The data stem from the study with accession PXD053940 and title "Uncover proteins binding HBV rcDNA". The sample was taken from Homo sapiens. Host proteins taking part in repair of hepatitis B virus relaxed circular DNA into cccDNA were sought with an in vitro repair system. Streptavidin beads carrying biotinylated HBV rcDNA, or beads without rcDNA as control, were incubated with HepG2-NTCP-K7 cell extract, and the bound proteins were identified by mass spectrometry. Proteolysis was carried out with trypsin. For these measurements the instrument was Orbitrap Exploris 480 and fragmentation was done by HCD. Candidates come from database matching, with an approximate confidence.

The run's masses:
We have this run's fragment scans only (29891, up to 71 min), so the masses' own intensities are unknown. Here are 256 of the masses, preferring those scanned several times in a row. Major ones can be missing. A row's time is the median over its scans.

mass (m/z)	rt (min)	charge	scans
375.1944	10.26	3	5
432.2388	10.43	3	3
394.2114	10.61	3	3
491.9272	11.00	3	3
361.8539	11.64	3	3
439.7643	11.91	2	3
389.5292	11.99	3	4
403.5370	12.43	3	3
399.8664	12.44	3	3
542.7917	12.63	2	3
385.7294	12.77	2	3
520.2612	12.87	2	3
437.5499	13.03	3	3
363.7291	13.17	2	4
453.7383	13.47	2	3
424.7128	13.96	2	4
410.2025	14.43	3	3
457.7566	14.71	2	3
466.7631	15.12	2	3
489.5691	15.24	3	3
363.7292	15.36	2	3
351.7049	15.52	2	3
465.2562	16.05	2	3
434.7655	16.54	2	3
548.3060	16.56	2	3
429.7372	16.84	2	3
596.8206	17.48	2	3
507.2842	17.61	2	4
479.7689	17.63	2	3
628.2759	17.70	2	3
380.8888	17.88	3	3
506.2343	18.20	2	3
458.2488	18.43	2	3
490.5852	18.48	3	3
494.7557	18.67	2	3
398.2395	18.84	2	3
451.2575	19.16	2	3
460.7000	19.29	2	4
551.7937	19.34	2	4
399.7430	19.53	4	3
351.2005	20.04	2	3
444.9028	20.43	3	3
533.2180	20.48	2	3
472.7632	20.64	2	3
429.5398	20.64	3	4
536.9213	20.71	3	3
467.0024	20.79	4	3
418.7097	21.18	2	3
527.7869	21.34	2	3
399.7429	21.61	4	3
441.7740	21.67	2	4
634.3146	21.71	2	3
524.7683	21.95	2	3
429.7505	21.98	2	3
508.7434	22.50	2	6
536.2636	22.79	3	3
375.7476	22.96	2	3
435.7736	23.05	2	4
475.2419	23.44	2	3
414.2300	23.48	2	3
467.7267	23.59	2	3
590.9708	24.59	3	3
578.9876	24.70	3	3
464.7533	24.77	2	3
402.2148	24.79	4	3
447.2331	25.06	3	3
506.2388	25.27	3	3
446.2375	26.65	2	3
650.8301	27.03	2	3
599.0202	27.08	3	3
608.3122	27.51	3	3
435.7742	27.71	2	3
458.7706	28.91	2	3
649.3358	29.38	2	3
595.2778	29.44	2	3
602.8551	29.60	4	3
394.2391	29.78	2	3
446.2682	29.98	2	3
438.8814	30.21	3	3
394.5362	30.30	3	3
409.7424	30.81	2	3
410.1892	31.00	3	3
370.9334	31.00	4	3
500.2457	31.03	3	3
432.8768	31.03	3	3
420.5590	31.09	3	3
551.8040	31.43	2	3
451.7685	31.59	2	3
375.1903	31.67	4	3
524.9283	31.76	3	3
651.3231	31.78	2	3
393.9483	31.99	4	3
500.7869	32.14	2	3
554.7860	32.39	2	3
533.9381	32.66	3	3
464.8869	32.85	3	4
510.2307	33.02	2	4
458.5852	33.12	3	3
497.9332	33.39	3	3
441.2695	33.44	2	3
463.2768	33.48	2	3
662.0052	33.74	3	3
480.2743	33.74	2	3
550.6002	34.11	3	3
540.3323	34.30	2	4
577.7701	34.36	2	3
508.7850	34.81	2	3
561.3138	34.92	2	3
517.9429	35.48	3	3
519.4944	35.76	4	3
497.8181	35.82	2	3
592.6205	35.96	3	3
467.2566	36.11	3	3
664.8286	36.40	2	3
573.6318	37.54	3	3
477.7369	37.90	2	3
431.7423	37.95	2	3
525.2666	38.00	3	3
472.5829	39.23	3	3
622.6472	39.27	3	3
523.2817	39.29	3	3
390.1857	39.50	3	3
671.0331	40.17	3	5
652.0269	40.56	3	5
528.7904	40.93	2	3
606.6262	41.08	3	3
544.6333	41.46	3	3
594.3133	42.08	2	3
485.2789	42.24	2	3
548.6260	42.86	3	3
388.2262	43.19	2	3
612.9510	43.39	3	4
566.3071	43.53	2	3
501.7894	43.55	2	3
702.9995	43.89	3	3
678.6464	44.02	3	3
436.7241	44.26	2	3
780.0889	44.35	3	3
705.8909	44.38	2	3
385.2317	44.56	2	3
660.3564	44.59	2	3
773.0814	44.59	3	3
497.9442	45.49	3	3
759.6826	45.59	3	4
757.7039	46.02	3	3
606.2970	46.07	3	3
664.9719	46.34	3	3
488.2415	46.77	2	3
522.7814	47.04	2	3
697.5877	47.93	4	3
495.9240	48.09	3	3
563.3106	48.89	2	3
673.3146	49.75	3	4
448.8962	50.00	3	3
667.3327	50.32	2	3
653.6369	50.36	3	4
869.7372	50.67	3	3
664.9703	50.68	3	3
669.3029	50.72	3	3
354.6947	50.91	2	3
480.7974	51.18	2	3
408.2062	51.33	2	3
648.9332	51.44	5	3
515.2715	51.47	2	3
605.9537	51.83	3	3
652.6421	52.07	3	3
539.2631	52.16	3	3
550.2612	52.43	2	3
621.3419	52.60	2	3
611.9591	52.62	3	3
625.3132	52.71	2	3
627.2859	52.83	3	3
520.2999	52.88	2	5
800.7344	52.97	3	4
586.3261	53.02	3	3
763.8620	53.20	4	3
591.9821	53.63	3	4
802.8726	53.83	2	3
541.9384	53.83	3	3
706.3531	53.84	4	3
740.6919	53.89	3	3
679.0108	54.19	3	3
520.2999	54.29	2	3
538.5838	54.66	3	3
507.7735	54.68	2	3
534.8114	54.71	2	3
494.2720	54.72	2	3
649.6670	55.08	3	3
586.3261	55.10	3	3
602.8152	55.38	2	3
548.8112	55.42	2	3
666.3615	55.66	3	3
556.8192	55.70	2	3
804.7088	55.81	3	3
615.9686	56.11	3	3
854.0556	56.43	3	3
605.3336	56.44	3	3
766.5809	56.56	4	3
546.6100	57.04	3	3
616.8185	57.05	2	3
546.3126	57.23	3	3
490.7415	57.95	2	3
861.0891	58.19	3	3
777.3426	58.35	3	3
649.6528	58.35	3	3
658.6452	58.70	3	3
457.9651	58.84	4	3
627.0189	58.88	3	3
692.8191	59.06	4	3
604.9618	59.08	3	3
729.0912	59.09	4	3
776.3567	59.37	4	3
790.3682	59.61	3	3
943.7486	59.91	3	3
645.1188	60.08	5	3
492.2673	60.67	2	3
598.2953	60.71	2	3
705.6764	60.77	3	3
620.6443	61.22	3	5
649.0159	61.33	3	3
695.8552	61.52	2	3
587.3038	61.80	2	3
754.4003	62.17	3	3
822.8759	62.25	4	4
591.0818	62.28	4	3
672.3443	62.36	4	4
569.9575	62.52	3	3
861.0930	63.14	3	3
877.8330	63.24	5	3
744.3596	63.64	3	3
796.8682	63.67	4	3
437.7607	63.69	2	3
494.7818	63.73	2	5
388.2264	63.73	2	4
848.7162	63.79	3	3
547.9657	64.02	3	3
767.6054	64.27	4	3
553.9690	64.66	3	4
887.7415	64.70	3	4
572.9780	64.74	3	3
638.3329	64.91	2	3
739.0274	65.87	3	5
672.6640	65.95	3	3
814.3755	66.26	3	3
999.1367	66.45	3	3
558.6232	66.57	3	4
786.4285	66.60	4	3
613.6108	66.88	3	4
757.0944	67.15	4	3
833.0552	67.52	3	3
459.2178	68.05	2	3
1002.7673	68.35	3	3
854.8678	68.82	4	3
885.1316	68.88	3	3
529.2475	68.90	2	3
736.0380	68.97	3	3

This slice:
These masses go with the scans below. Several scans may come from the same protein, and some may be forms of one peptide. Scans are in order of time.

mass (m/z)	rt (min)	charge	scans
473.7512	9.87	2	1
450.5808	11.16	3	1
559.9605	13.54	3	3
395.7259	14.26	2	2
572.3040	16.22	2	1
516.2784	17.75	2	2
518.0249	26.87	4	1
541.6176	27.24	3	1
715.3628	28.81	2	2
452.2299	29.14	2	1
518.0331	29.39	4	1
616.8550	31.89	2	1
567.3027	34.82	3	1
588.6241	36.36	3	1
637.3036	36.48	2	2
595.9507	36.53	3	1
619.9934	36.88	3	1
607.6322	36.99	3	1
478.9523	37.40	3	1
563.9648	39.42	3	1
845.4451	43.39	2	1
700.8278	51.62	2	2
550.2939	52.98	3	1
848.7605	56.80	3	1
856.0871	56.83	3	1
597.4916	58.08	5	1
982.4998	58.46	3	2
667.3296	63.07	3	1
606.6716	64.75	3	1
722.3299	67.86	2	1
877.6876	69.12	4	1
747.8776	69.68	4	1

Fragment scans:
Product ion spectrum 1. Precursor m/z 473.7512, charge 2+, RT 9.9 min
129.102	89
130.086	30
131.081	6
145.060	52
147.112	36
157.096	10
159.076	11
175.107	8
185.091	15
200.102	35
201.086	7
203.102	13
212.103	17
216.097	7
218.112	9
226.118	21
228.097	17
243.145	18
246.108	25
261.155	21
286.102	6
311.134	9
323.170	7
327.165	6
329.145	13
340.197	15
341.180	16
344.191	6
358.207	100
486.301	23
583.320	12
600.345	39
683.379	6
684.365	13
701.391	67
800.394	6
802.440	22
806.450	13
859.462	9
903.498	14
Peak labels:
129.102: y1-H2O
130.086: y1-NH3
131.081: int GT-CO
145.060: b2
147.112: y1
159.076: int GT
175.107: int TT-CO
185.091: int TT-H2O
203.102: int TT
212.103: int PN
216.097: int TN
218.112: a3
228.097: b3-H2O
243.145: y2-H2O
246.108: b3
261.155: y2
329.145: b4-H2O
340.197: y3-H2O
341.180: y3-NH3
344.191: int TNK
358.207: y3
486.301: y4
583.320: y5-NH3
600.345: y5
683.379: y6-H2O
684.365: y6-NH3
701.391: y6
800.394: b8
802.440: y7
859.462: y8
Candidate peptides:
- SGTTNKPNK 99%
Protein: Filamin-A (FLNA, P21333)

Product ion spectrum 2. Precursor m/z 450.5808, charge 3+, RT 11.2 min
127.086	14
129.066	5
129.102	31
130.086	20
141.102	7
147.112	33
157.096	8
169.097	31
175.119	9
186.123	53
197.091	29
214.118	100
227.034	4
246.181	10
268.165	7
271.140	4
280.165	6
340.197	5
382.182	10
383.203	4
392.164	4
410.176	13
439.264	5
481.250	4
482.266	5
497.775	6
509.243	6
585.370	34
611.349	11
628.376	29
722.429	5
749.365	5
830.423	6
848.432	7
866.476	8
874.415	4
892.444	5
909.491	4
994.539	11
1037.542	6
Peak labels: -
Candidate peptides: not identified

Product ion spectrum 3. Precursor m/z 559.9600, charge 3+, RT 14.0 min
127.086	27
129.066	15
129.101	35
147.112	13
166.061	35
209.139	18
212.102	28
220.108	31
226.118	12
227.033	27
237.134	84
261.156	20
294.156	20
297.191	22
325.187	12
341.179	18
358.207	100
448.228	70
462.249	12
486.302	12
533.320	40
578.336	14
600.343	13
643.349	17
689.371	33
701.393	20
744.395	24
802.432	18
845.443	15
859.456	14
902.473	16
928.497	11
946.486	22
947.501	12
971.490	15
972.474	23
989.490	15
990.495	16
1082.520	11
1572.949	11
Relative to scan 1, the neutral mass is about 731.37 Da heavier. Recurring here: scan 1's y1, y2 and y3.
Peak labels:
129.101: y1-H2O
147.112: y1
209.139: a2
212.102: int PN
237.134: b2
261.156: y2
294.156: b3
325.187: int GPGI
341.179: y3-NH3
358.207: y3
448.228: b5
643.349: y5
689.371: b7
744.395: y6
845.443: y7
902.473: y8
971.490: y9-H2O
972.474: y9-NH3
989.490: y9
990.495: y9 iso1
Candidate peptides:
- VHGPGIQSGTTNK[Carbamyl]PNK 75%
Protein: Filamin-A (FLNA, P21333), if the peptide is right

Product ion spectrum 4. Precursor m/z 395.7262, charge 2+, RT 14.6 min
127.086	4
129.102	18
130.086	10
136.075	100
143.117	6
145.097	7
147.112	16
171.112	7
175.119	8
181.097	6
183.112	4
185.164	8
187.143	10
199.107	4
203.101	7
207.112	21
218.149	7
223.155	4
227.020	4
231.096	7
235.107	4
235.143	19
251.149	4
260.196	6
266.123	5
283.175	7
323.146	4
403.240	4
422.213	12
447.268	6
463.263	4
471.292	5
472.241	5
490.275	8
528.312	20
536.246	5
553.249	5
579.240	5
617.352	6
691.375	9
Peak labels:
129.102: y1-H2O
130.086: y1-NH3
136.075: Y immonium
143.117: int VA-CO
147.112: y1
171.112: int VA
218.149: y2
235.143: a2
471.292: y5
528.312: y6
691.375: y7
Candidate peptides:
- VYGPGVAK 99%
Protein: Filamin-A (FLNA, P21333)

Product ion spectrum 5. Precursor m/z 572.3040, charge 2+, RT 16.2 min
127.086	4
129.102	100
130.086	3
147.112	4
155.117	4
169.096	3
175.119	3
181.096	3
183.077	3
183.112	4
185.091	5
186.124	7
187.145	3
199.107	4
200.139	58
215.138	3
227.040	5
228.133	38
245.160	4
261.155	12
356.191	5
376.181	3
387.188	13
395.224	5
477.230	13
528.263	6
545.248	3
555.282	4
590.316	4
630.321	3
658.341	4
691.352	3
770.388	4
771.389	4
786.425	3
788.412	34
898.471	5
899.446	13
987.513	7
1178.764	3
Peak labels:
129.102: a1
130.086: y1-NH3
147.112: y1
181.096: int PT-H2O
187.145: int TI-CO
199.107: int PT
200.139: a2
215.138: int TI
228.133: b2
261.155: y2
356.191: b3
376.181: y3
477.230: y4
528.263: int PTITD
590.316: y5
691.352: y6
771.389: y7-NH3
788.412: y7
898.471: y8-H2O
899.446: y8-NH3
987.513: y9
Candidate peptides:
- [Carbamidomethyl]-VAQPTITDNK 85%
Protein: Filamin-A (FLNA, P21333)

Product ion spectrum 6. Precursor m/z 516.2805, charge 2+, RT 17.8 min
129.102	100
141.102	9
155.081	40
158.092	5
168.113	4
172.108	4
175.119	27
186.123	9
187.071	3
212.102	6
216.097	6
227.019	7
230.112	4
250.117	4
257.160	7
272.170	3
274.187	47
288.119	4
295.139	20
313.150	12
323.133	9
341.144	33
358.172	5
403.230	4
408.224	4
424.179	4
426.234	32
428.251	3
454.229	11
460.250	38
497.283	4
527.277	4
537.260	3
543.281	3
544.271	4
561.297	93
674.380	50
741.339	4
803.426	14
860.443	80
Peak labels:
158.092: y1-NH3
172.108: b1
175.119: y1
187.071: int GE
212.102: b2-NH3
257.160: y2-NH3
274.187: y2
288.119: int TGE
341.144: b3-NH3
358.172: b3
403.230: y3
454.229: b4-NH3
460.250: y4
544.271: y5-NH3
561.297: y5
674.380: y6
741.339: b7-NH3
803.426: y7
860.443: y8
Candidate peptides:
- [Carbamyl]-KGEITGEVR 45%
- [Carbamyl]-KGELTGEVR 45%
The I/L forms fit the peaks equally well.
Protein: Filamin-A (FLNA, P21333) (or a close relative)

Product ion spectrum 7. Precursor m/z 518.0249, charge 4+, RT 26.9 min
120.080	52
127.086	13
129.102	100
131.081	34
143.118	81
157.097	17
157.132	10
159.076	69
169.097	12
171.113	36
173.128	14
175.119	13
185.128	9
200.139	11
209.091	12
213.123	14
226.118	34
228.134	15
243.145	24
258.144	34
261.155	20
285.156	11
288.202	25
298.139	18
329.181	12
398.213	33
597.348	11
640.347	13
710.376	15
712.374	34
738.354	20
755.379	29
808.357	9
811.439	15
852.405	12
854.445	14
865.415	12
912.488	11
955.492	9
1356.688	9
Peak labels: -
Candidate peptides: unassigned

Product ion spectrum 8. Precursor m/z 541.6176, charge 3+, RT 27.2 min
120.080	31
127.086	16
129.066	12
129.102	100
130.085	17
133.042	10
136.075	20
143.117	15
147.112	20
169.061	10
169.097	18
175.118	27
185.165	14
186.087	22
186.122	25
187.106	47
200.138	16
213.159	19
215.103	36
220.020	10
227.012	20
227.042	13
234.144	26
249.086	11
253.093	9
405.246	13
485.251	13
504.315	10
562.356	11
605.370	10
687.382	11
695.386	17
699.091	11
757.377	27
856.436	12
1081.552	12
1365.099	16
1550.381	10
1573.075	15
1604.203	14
Peak labels:
120.080: F immonium
129.102: y1-H2O
130.085: y1-NH3
147.112: y1
187.106: a2
215.103: b2
234.144: y2
405.246: y3
504.315: y4
605.370: y5
Candidate peptides:
- VDVGKDQEFTVK[Carbamyl]SK 40%
Protein: Filamin-A (FLNA, P21333), if the peptide is right

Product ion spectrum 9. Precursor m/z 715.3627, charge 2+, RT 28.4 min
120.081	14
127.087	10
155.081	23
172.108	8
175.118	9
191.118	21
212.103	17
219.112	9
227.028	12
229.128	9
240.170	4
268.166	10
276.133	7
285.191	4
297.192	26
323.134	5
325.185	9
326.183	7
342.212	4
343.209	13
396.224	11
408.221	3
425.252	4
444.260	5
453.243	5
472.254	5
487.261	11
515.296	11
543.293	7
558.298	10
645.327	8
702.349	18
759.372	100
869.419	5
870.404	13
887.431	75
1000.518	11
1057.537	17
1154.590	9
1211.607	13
Peak labels:
120.081: F immonium
127.087: int GP-CO
155.081: int GP
175.118: y1
191.118: a2
212.103: int GPG
219.112: b2
229.128: y2-NH3
268.166: int PGL
276.133: b3
325.185: int GPGL
326.183: y3-NH3
343.209: y3
396.224: int PGLQ
453.243: int PGLQG
487.261: y5
515.296: a6
543.293: b6
558.298: y6
645.327: y7
702.349: y8
759.372: y9
869.419: y10-H2O
870.404: y10-NH3
887.431: y10
1000.518: y11
1057.537: y12
1154.590: y13
1211.607: y14
Candidate peptides:
- AFGPGLQGGSAGSPAR 99%
Protein: Filamin-A (FLNA, P21333)

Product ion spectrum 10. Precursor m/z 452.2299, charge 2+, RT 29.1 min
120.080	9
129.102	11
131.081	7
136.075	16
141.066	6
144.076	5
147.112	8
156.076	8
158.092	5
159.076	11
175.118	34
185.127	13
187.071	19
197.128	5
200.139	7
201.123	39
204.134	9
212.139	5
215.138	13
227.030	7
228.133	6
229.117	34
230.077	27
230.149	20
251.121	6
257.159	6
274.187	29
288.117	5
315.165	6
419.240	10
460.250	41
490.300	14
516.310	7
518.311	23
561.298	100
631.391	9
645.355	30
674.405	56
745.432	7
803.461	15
Peak labels:
158.092: y1-NH3
175.118: y1
230.077: b2
257.159: y2-NH3
274.187: y2
288.117: int TGE
315.165: a3
460.250: y4
561.298: y5
Candidate peptides:
- [Carbamyl]-GEITGEVR 45%
- [Carbamyl]-GELTGEVR 45%
The I/L forms fit the peaks equally well.
Protein: Filamin-A (FLNA, P21333) (or a close relative)

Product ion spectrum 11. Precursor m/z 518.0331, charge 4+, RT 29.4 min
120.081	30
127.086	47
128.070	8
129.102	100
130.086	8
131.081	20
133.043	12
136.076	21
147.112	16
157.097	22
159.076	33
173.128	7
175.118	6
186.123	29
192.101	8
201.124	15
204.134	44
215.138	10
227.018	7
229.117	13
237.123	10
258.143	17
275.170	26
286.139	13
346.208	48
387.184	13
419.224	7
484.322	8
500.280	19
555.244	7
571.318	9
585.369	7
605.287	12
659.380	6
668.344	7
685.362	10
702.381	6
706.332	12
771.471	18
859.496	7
Peak labels:
120.081: F immonium
129.102: y1-H2O
130.086: y1-NH3
131.081: a2
147.112: y1
157.097: int GV
159.076: b2
173.128: int TV-CO
186.123: y2-H2O
201.124: int TV
204.134: y2
229.117: int VE
258.143: b3
275.170: y3
286.139: int GVE
346.208: y4
387.184: b4
571.318: y6-NH3
685.362: y7-NH3
702.381: y7
Candidate peptides:
- TGVELGKPTHFTVNAK[Carbamyl]AAGK 25%
- TGVELGK[Carbamyl]PTHFTVNAKAAGK 10%
Localization is not certain.
Protein: Filamin-A (FLNA, P21333), if the peptide is right

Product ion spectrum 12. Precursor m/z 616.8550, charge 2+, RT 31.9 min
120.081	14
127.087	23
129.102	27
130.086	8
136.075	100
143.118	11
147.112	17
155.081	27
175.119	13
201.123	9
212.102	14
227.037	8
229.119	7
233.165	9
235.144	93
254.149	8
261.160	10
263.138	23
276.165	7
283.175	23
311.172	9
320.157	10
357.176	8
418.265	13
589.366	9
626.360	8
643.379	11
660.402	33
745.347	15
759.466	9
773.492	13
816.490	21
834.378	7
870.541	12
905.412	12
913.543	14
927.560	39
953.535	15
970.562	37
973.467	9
Relative to scan 4, the neutral mass is about 442.26 Da heavier. Recurring here: scan 4's y1. Shifted by that mass: that scan's y2 to 660.402 (y6 here), y5 to 913.543 (y9 here), y6 to 970.562 (y10 here).
Peak labels:
127.087: int GP-CO
129.102: y1-H2O
130.086: y1-NH3
136.075: Y immonium
147.112: y1
155.081: int GP
212.102: int GPG
235.144: a2
254.149: int PGV
263.138: b2
311.172: int GPGV
320.157: b3
418.265: y4
589.366: y5
643.379: y6-NH3
660.402: y6
759.466: y7
816.490: y8
913.543: y9
953.535: y10-NH3
970.562: y10
Candidate peptides:
- VYGPGVAK[Carbamyl]TGLK 90%
Protein: Filamin-A (FLNA, P21333)

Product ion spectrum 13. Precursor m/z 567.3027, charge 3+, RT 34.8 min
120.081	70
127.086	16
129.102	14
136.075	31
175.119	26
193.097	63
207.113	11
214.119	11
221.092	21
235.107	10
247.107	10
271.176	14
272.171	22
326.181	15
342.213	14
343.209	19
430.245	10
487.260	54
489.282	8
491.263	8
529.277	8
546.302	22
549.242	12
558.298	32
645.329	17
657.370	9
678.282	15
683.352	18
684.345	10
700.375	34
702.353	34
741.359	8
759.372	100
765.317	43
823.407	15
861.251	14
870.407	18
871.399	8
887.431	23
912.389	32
Compared with scan 9, this peptide measures about 270.18 Da heavier. The peaks in common include that scan's y1, y3, y5, y6, y7, y8, y9 and y10. Shifted by that mass: that scan's b2 to 489.282 (b4 here), b3 to 546.302 (b5 here).
Peak labels:
120.081: F immonium
127.086: b2-H2O++
175.119: y1
207.113: y4-NH3++
271.176: b2
326.181: y3-NH3
342.213: b3
343.209: y3
430.245: y4
487.260: y5
489.282: b4
491.263: b10-NH3++
529.277: y12++
546.302: b5
558.298: y6
645.329: y7
683.352: b7-NH3
684.345: y8-H2O
700.375: b7
702.353: y8
741.359: y9-H2O
759.372: y9
870.407: y10-NH3
887.431: y10
Candidate peptides:
- [Carbamyl]-VKAFGPGLQGGSAGSPAR 80%
- VK[Carbamyl]AFGPGLQGGSAGSPAR 10%
Localization is not certain.
Protein: Filamin-A (FLNA, P21333)

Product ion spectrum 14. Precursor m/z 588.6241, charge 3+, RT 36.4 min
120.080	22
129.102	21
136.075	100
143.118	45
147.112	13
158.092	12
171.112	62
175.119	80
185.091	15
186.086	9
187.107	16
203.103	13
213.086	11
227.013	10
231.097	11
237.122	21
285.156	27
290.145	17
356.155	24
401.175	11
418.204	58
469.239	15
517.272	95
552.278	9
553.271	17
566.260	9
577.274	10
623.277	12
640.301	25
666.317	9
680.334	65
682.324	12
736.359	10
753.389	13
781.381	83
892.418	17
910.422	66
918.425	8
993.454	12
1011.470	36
Peak labels:
136.075: Y immonium
143.118: a2
158.092: y1-NH3
171.112: b2
175.119: y1
185.091: int PS
186.086: int AN
203.103: int TE-CO
213.086: int TE-H2O
231.097: int TE
285.156: b3
290.145: y2
356.155: int NPSG
401.175: y3-NH3
418.204: y3
469.239: b5
517.272: y4
623.277: b7-NH3
640.301: b7
680.334: y5
736.359: b8-NH3
753.389: b8
781.381: y6
892.418: y7-H2O
910.422: y7
993.454: y8-H2O
1011.470: y8
Candidate peptides:
- VANPSGNLTETYVQDR 99%
Protein: Filamin-A (FLNA, P21333)

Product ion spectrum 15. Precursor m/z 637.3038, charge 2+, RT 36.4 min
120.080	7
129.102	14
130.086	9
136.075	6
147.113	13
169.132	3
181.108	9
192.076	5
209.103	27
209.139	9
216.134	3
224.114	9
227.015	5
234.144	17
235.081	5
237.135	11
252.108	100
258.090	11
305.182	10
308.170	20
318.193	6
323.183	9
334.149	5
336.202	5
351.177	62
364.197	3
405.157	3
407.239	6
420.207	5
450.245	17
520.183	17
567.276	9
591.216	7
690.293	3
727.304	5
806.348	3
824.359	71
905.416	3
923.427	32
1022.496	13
Peak labels:
120.080: F immonium
129.102: y1-H2O
130.086: y1-NH3
147.113: y1
209.139: int HV-CO
216.134: y2-H2O
224.114: a2
234.144: y2
237.135: int HV
252.108: b2
258.090: int PC[Carbamidomethyl]
305.182: y3
323.183: a3
336.202: int HVV
351.177: b3
405.157: int PC[Carbamidomethyl]F
420.207: y4
450.245: b4
520.183: int PC[Carbamidomethyl]FD
567.276: y5
727.304: y6
806.348: y7-H2O
824.359: y7
905.416: y8-H2O
923.427: y8
1022.496: y9
Candidate peptides:
- [Carbamyl]-AHVVPC[Carbamidomethyl]FDASK 90%
Protein: Filamin-A (FLNA, P21333)

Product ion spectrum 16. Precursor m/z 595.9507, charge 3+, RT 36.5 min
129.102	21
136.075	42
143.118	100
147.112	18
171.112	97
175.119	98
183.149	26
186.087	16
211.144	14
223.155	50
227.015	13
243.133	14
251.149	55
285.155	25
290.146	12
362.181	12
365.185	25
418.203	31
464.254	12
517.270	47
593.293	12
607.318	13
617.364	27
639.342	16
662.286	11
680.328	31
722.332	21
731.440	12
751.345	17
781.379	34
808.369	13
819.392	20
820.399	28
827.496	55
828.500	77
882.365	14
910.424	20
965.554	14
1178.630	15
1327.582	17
Peak labels: -
Candidate peptides: no confident match

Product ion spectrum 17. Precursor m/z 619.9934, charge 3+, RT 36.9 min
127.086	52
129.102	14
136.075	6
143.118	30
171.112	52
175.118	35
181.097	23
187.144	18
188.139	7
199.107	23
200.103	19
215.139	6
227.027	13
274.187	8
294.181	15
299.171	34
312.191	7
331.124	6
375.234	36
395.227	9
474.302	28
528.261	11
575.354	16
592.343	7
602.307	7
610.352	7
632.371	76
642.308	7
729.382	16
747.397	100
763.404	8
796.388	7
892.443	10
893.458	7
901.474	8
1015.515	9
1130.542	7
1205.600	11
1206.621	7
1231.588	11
Peak labels:
143.118: a2
171.112: b2
175.118: y1
181.097: int PT-H2O
187.144: int TI-CO
199.107: int PT
200.103: int AQ
215.139: int TI
274.187: y2
294.181: int PTI-H2O
299.171: b3
312.191: int PTI
331.124: int TDN
375.234: y3
474.302: y4
528.261: int PTITD
575.354: y5
592.343: b6-H2O
610.352: b6
632.371: y6
642.308: b12++
729.382: y7-H2O
747.397: y7
901.474: y8-NH3
1015.515: y9-NH3
1130.542: y10-NH3
1231.588: y11-NH3
Candidate peptides:
- VAQPTITDNK[Carbamyl]DGTVTVR 90%
Protein: Filamin-A (FLNA, P21333)

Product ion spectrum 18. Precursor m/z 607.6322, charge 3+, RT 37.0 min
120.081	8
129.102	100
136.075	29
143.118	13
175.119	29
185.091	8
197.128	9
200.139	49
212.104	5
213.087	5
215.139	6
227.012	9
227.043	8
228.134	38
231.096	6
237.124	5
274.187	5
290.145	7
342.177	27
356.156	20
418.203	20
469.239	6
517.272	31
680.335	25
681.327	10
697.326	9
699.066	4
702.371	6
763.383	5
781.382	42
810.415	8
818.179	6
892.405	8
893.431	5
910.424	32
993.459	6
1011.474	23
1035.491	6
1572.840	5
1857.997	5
Relative to scan 14, the neutral mass is about 57.02 Da heavier. Shared peaks include scan 14's y1, y2, y3, y4, y5, y6, y7 and y8. Moved by the same mass: that scan's b2 to 228.134, b3 to 342.177, b7 to 697.326, b8 to 810.415.
Peak labels:
129.102: a1
136.075: Y immonium
175.119: y1
185.091: int PS
197.128: int LT-H2O
200.139: a2
212.104: int NP
213.087: int TE-H2O
215.139: int LT
228.134: b2
231.096: int TE
290.145: y2
342.177: b3
356.156: int NPSG
418.203: y3
469.239: int PSGNL
517.272: y4
680.335: y5
697.326: b7
781.382: y6
810.415: b8
910.424: y7
993.459: y8-H2O
1011.474: y8
Candidate peptides:
- [Carbamidomethyl]-VANPSGNLTETYVQDR 70%
Protein: Filamin-A (FLNA, P21333), if the peptide is right

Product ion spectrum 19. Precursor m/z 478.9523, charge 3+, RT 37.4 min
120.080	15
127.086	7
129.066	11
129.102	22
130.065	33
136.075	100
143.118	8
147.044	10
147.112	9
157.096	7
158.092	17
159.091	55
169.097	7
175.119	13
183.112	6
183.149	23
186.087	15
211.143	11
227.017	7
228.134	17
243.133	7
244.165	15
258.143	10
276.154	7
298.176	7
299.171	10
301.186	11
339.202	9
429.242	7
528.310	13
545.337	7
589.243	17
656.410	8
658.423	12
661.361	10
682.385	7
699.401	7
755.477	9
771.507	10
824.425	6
Peak labels: -
Candidate peptides: no reliable match

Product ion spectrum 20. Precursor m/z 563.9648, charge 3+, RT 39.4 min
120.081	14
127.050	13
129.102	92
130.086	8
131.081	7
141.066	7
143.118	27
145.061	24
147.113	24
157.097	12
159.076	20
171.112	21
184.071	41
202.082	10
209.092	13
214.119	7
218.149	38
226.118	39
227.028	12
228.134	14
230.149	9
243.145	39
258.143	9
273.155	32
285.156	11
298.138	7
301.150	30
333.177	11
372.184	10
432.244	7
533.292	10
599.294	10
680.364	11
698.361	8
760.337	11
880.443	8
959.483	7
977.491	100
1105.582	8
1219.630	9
Peak labels:
120.081: F immonium
129.102: y1-H2O
130.086: y1-NH3
143.118: int VA-CO
145.061: b1
147.113: y1
157.097: int GV
171.112: int VA
184.071: b2-H2O
202.082: b2
214.119: int VN
218.149: y2
228.134: int GVA
243.145: int NK
258.143: y5-H2O++
273.155: a3
285.156: int AVN
298.138: int PAE
301.150: b3
333.177: y3
372.184: b4
432.244: y4
533.292: y5
680.364: y6
880.443: y8
959.483: y9-H2O
977.491: y9
1105.582: y10
1219.630: y11
Candidate peptides:
- [Carbamyl]-TGVAVNKPAEFTVDAK 90%
Protein: Filamin-A (FLNA, P21333)

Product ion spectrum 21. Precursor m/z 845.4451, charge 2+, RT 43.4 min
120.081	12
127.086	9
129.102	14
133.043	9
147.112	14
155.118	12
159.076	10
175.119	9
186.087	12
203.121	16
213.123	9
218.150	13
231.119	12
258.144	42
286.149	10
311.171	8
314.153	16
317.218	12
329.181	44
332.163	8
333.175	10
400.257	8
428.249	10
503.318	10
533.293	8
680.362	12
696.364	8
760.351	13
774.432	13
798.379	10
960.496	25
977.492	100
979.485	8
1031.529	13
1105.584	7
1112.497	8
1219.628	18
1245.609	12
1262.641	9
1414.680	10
Same neutral mass as scan 20, at another charge, but 4 min later. A modification may sit on another residue here, which would move the fragments between the two sites. Recurring here: scan 20's y1, y2, y3, y5, y6 and y9.
Peak labels:
120.081: F immonium
129.102: y1-H2O
147.112: y1
159.076: b2
218.150: y2
258.144: b3
286.149: int NK[Carbamyl]
311.171: b4-H2O
329.181: b4
333.175: y3
400.257: a5
428.249: b5
533.293: y5
680.362: y6
696.364: b7-NH3
977.492: y9
1245.609: y11-NH3
1262.641: y11
Candidate peptides:
- TGVAVNK[Carbamyl]PAEFTVDAK 80%
Protein: Filamin-A (FLNA, P21333), if the peptide is right

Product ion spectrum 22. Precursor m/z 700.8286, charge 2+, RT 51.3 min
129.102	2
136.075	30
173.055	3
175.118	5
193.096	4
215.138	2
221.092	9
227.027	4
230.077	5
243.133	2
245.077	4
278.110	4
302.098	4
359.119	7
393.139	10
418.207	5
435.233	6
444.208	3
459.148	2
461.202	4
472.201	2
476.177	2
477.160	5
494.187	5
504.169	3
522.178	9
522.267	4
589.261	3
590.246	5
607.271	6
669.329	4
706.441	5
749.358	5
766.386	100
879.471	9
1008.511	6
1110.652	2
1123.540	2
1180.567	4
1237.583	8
Peak labels:
136.075: Y immonium
173.055: int GD
175.118: y1
193.096: a2
215.138: int EI-CO
221.092: b2
230.077: int GGD
243.133: int EI
245.077: int DE
278.110: b3
302.098: int GDE
359.119: int GGDE
393.139: b4
418.207: y3-NH3
435.233: y3
494.187: a5
504.169: b5-H2O
522.178: b5
522.267: y4
669.329: y5
749.358: y6-NH3
766.386: y6
879.471: y7
1008.511: y8
1123.540: y9
1180.567: y10
1237.583: y11
Candidate peptides:
- YGGDEIPFSPYR 99%
Protein: Filamin-A (FLNA, P21333)

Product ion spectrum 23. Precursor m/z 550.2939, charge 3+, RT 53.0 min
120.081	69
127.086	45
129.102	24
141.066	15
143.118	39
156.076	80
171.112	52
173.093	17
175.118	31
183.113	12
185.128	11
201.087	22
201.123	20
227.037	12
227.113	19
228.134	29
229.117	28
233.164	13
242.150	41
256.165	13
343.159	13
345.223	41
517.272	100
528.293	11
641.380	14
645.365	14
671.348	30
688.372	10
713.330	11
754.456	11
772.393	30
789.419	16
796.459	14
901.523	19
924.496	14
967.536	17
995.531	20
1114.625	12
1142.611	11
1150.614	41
Peak labels:
120.081: F immonium
175.118: y1
201.123: a2
229.117: b2
343.159: int DVQ
345.223: y3
517.272: y5
671.348: y6-NH3
688.372: y6
772.393: y7-NH3
789.419: y7
Candidate peptides:
- LDVQFSGLTK[Carbamyl]GDAVR 40%
Protein: Filamin-A (FLNA, P21333), if the peptide is right

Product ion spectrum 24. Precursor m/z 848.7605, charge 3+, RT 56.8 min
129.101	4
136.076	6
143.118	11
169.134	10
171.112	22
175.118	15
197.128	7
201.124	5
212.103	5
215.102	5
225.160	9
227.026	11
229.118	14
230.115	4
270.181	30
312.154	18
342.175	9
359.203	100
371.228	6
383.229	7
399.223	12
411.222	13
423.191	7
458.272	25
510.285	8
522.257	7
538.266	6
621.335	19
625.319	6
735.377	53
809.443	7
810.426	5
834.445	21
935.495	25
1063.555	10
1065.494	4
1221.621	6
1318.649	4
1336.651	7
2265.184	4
Peak labels:
136.076: Y immonium
143.118: a2
169.134: int PV-CO
171.112: b2
175.118: y1
197.128: int PV
201.124: int TV
212.103: int TQ-H2O
215.102: int VD
229.118: int VE
230.115: int TQ
270.181: b3
312.154: int PVD
342.175: y3-NH3
359.203: y3
371.228: a4
399.223: b4
411.222: int PVDV
458.272: y4
621.335: y5
625.319: int PVDVVD
735.377: y6
809.443: b8
834.445: y7
935.495: y8
1063.555: y9
1221.621: y11
1318.649: y12-H2O
1336.651: y12
Candidate peptides:
- GLVEPVDVVDNADGTQTVNYVPSR 99%
Protein: Filamin-A (FLNA, P21333)

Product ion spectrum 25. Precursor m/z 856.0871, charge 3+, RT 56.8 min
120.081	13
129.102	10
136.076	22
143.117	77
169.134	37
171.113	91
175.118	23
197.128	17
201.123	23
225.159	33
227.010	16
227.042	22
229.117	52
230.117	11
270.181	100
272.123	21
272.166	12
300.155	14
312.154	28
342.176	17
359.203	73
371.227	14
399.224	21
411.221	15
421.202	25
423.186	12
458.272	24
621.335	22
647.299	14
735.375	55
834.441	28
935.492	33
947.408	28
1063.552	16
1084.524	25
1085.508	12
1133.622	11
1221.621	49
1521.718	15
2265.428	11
Compared with scan 24, the neutral mass is about 21.98 Da heavier. The peaks in common include that scan's y3, y4, y5, y6, y7, y8, y9 and y11.
Peak labels:
136.076: Y immonium
143.117: a2
169.134: int PV-CO
171.113: b2
175.118: y1
197.128: int PV
201.123: int TV
229.117: int VE
270.181: b3
342.176: y3-NH3
359.203: y3
371.227: a4
399.224: b4
458.272: y4
621.335: y5
647.299: int PVD[Cation:Na]VVD
735.375: y6
834.441: y7
935.492: y8
1063.552: y9
1084.524: y20++
1221.621: y11
1521.718: y14
Candidate peptides:
- GLVEPVDVVDNADGTQTVNYVPSR + a sodium ion in place of a proton (+21.982 Da) (site open) 90%
Protein: Filamin-A (FLNA, P21333)

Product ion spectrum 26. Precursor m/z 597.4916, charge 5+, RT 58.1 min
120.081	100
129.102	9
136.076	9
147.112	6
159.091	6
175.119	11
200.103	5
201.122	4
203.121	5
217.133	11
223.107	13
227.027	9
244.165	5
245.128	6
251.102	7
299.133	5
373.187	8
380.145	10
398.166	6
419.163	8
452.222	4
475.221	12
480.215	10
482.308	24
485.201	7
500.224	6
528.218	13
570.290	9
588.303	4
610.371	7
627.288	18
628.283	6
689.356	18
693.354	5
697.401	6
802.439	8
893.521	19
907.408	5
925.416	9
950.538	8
Peak labels:
120.081: F immonium
175.119: y1
201.122: int VT
217.133: int PF-CO
245.128: int PF
299.133: int PNS
373.187: int PFQ
482.308: y4
500.224: a5
528.218: b5
610.371: y5
627.288: b6
893.521: y8
907.408: b9-H2O
925.416: b9
Candidate peptides:
- FGGEHVPNSPFQVTALAGDQPSVQPPLR, carrying a calcium ion in place of two protons (+37.947 Da) at an undetermined site 40%
Protein: Filamin-A (FLNA, P21333), if the peptide is right

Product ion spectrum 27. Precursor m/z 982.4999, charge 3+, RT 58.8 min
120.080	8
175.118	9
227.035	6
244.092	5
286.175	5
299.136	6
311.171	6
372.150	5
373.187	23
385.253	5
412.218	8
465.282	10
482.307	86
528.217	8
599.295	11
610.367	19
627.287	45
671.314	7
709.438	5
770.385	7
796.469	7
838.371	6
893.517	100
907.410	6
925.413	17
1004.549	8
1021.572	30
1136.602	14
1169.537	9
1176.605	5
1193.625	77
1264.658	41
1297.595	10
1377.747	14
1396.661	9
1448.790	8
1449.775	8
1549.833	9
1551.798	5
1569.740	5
Peak labels:
120.080: F immonium
175.118: y1
244.092: int DQ
286.175: int TAL
299.136: int PNS
311.171: int VPN
372.150: int AGDQ
373.187: int PFQ
385.253: y3
412.218: int QPSV
465.282: y4-NH3
482.307: y4
528.217: b5
599.295: a6
610.367: y5
627.287: b6
671.314: int PNSPFQ
709.438: y6
796.469: y7
838.371: b8
893.517: y8
907.410: b9-H2O
925.413: b9
1004.549: y9-NH3
1021.572: y9
1136.602: y10
1169.537: b11
1176.605: y11-NH3
1193.625: y11
1264.658: y12
1297.595: b12
1377.747: y13
1396.661: b13
1448.790: y14
1549.833: y15
Candidate peptides:
- FGGEHVPNSPFQVTALAGDQPSVQPPLR 99%
Protein: Filamin-A (FLNA, P21333)

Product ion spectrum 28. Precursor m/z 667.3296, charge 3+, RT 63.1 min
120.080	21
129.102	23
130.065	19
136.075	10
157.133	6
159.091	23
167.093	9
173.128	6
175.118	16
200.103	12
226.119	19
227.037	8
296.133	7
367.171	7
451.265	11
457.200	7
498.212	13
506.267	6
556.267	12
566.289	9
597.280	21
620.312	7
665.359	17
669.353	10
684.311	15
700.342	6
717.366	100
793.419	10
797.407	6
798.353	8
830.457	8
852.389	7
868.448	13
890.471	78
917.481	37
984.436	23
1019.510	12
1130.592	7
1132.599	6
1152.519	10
Peak labels:
120.080: F immonium
159.091: W immonium
167.093: a1
175.118: y1
296.133: b2
367.171: b3
498.212: b4
506.267: y4
597.280: b5
620.312: y5
684.311: b6
700.342: y6-NH3
717.366: y6
830.457: y7
917.481: y8
984.436: b9
1130.592: y11
1152.519: b11-H2O
Candidate peptides:
- [Carbamidomethyl]-HTAMVSWGGVSIPNSPFR 50%
- H[Carbamidomethyl]TAMVSWGGVSIPNSPFR 25%
Localization is not certain.
Protein: Filamin-A (FLNA, P21333), if the peptide is right

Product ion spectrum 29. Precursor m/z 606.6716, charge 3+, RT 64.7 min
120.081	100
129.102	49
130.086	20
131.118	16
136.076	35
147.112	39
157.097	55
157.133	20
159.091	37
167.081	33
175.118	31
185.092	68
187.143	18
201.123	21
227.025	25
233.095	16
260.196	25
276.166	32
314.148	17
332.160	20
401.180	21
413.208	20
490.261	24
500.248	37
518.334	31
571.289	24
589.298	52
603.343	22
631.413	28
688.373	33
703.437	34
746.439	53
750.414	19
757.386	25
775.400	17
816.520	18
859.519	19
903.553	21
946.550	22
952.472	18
Peak labels:
120.081: F immonium
129.102: y1-H2O
130.086: y1-NH3
147.112: y1
157.097: a2
167.081: b2-H2O
185.092: b2
201.123: int SL
260.196: y2
314.148: b3-H2O
332.160: b3
401.180: b4-H2O
500.248: b5-H2O
518.334: y4
571.289: b6-H2O
589.298: b6
631.413: y5
688.373: b7
746.439: y6
757.386: b8-H2O
775.400: b8
859.519: y7
946.550: y8
Candidate peptides:
- SPFSVAVSPSLDLSK[Carbamyl]IK 90%
Protein: Filamin-A (FLNA, P21333)

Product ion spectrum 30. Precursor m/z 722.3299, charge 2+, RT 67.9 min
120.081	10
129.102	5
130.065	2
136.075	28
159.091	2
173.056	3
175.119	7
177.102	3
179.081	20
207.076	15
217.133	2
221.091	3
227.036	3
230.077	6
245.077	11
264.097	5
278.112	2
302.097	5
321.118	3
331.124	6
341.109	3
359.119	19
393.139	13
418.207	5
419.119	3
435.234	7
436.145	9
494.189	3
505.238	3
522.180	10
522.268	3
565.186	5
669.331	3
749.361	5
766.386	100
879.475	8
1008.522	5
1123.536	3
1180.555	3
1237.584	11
Relative to scan 22, this peptide measures about 43.00 Da heavier. Shared peaks include that scan's y4, y5, y6, y7, y8, y9, y10 and y11. Shifted by that mass: that scan's b2 to 264.097, b3 to 321.118, b4 to 436.145, b5 to 565.186.
Peak labels:
120.081: F immonium
136.075: Y immonium
173.056: int GD
175.119: y1
179.081: a1
207.076: b1
230.077: int GGD
245.077: int DE
264.097: b2
302.097: int GDE
321.118: b3
359.119: int GGDE
418.207: y3-NH3
435.234: y3
436.145: b4
505.238: y4-NH3
522.268: y4
565.186: b5
669.331: y5
749.361: y6-NH3
766.386: y6
879.475: y7
1008.522: y8
1123.536: y9
1180.555: y10
1237.584: y11
Candidate peptides:
- [Carbamyl]-YGGDEIPFSPYR 90%
Protein: Filamin-A (FLNA, P21333)

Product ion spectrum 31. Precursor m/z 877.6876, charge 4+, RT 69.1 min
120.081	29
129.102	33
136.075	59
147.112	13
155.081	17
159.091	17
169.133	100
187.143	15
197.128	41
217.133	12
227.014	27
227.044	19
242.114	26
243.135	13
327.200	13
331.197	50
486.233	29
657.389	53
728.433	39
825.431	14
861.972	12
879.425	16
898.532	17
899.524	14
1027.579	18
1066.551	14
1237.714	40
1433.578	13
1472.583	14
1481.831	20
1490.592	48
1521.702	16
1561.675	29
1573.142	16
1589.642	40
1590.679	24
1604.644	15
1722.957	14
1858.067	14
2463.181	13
Peak labels:
120.081: F immonium
129.102: y1-H2O
136.075: Y immonium
147.112: y1
155.081: int GP
169.133: int VP-CO
197.128: int VP
242.114: int PGS
243.135: int LE
327.200: int PTK
331.197: y3
486.233: int PGSPF
657.389: y6
728.433: y7
861.972: y17++
898.532: y9
1027.579: y10
1237.714: y12
1433.578: b12
1472.583: b13-H2O
1481.831: y14
1490.592: b13
1561.675: a14
1589.642: b14
1722.957: y17
Candidate peptides:
- EEGPYEVEVTYDGVPVPGSPFPLEAVAPTKPSK with a sodium ion in place of a proton (+21.982 Da) (unlocalised) 40%
Protein: Filamin-A (FLNA, P21333), if the peptide is right

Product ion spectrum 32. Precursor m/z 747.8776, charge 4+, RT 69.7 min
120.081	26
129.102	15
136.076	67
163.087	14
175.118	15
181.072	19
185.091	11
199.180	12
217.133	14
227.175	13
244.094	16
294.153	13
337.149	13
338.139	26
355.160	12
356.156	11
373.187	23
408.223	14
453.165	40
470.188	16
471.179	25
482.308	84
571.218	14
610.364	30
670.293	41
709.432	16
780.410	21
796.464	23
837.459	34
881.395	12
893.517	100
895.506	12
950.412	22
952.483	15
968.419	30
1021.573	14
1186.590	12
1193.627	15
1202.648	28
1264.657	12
Peak labels:
120.081: F immonium
163.087: a1
175.118: y1
185.091: int SP
244.094: int DQ
373.187: int PFQ
482.308: y4
571.218: b5
610.364: y5
670.293: b6
709.432: y6
796.464: y7
881.395: b8
893.517: y8
950.412: b9-H2O
968.419: b9
1021.573: y9
1193.627: y11
1264.657: y12
Candidate peptides:
- [Carbamyl]-FGGEHVPNSPFQVTALAGDQPSVQPPLR 35%
Protein: Filamin-A (FLNA, P21333), if the peptide is right

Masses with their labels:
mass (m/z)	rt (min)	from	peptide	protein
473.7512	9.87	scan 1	SGTTNKPNK	FLNA
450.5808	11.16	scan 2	unlabelled	-
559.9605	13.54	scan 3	VHGPGIQSGTTNK[Carbamyl]PNK (uncertain)	FLNA, if the peptide is right
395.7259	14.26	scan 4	VYGPGVAK	FLNA
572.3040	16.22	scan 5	[Carbamidomethyl]-VAQPTITDNK	FLNA
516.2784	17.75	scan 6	[Carbamyl]-KGEITGEVR (I or L uncertain)	FLNA (or a close relative)
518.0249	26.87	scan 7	unlabelled	-
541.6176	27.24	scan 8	VDVGKDQEFTVK[Carbamyl]SK (only a guess)	FLNA, if the peptide is right
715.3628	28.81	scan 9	AFGPGLQGGSAGSPAR	FLNA
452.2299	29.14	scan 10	[Carbamyl]-GEITGEVR (I or L uncertain)	FLNA (or a close relative)
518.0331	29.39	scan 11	TGVELGKPTHFTVNAK[Carbamyl]AAGK (only a guess)	FLNA, if the peptide is right
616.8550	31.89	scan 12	VYGPGVAK[Carbamyl]TGLK	FLNA
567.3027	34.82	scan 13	[Carbamyl]-VKAFGPGLQGGSAGSPAR (site uncertain)	FLNA
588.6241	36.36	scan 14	VANPSGNLTETYVQDR	FLNA
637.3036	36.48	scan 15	[Carbamyl]-AHVVPC[Carbamidomethyl]FDASK	FLNA
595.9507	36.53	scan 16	unlabelled	-
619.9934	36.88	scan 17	VAQPTITDNK[Carbamyl]DGTVTVR	FLNA
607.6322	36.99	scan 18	[Carbamidomethyl]-VANPSGNLTETYVQDR (uncertain)	FLNA, if the peptide is right
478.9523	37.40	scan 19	unlabelled	-
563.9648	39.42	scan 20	[Carbamyl]-TGVAVNKPAEFTVDAK	FLNA
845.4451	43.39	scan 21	TGVAVNK[Carbamyl]PAEFTVDAK (uncertain)	FLNA, if the peptide is right
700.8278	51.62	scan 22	YGGDEIPFSPYR	FLNA
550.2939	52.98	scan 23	LDVQFSGLTK[Carbamyl]GDAVR (only a guess)	FLNA, if the peptide is right
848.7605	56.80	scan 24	GLVEPVDVVDNADGTQTVNYVPSR	FLNA
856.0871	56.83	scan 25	GLVEPVDVVDNADGTQTVNYVPSR plus a sodium ion in place of a proton (+21.982 Da), site not determined	FLNA
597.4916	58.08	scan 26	FGGEHVPNSPFQVTALAGDQPSVQPPLR and a calcium ion in place of two protons (+37.947 Da), position not fixed by the fragments (only a guess)	FLNA, if the peptide is right
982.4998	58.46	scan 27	FGGEHVPNSPFQVTALAGDQPSVQPPLR	FLNA
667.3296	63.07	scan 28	[Carbamidomethyl]-HTAMVSWGGVSIPNSPFR (only a guess)	FLNA, if the peptide is right
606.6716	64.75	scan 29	SPFSVAVSPSLDLSK[Carbamyl]IK	FLNA
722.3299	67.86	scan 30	[Carbamyl]-YGGDEIPFSPYR	FLNA
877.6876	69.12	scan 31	EEGPYEVEVTYDGVPVPGSPFPLEAVAPTKPSK with a sodium ion in place of a proton (+21.982 Da); the site is not settled (only a guess)	FLNA, if the peptide is right
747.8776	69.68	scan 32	[Carbamyl]-FGGEHVPNSPFQVTALAGDQPSVQPPLR (only a guess)	FLNA, if the peptide is right

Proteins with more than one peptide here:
- Scans 1, 4, 5, 6, 9, 10, 12, 13, 14, 15, 17, 20, 22, 24, 25, 27, 29 and 30: 16 peptides of Filamin-A (FLNA, P21333). These scans cover residues 685-700, 774-785, 959-975, 1070-1087, 1152-1162, 1297-1312, 1367-1375, 1492-1515, 1622-1633, 1726-1753, 1801-1809 and 1815-1831 of its 2647 residues. 2 of the peptides could also come from a close relative. Scans 3, 8, 11, 18, 21, 23, 26, 28, 31 and 32 may belong here too.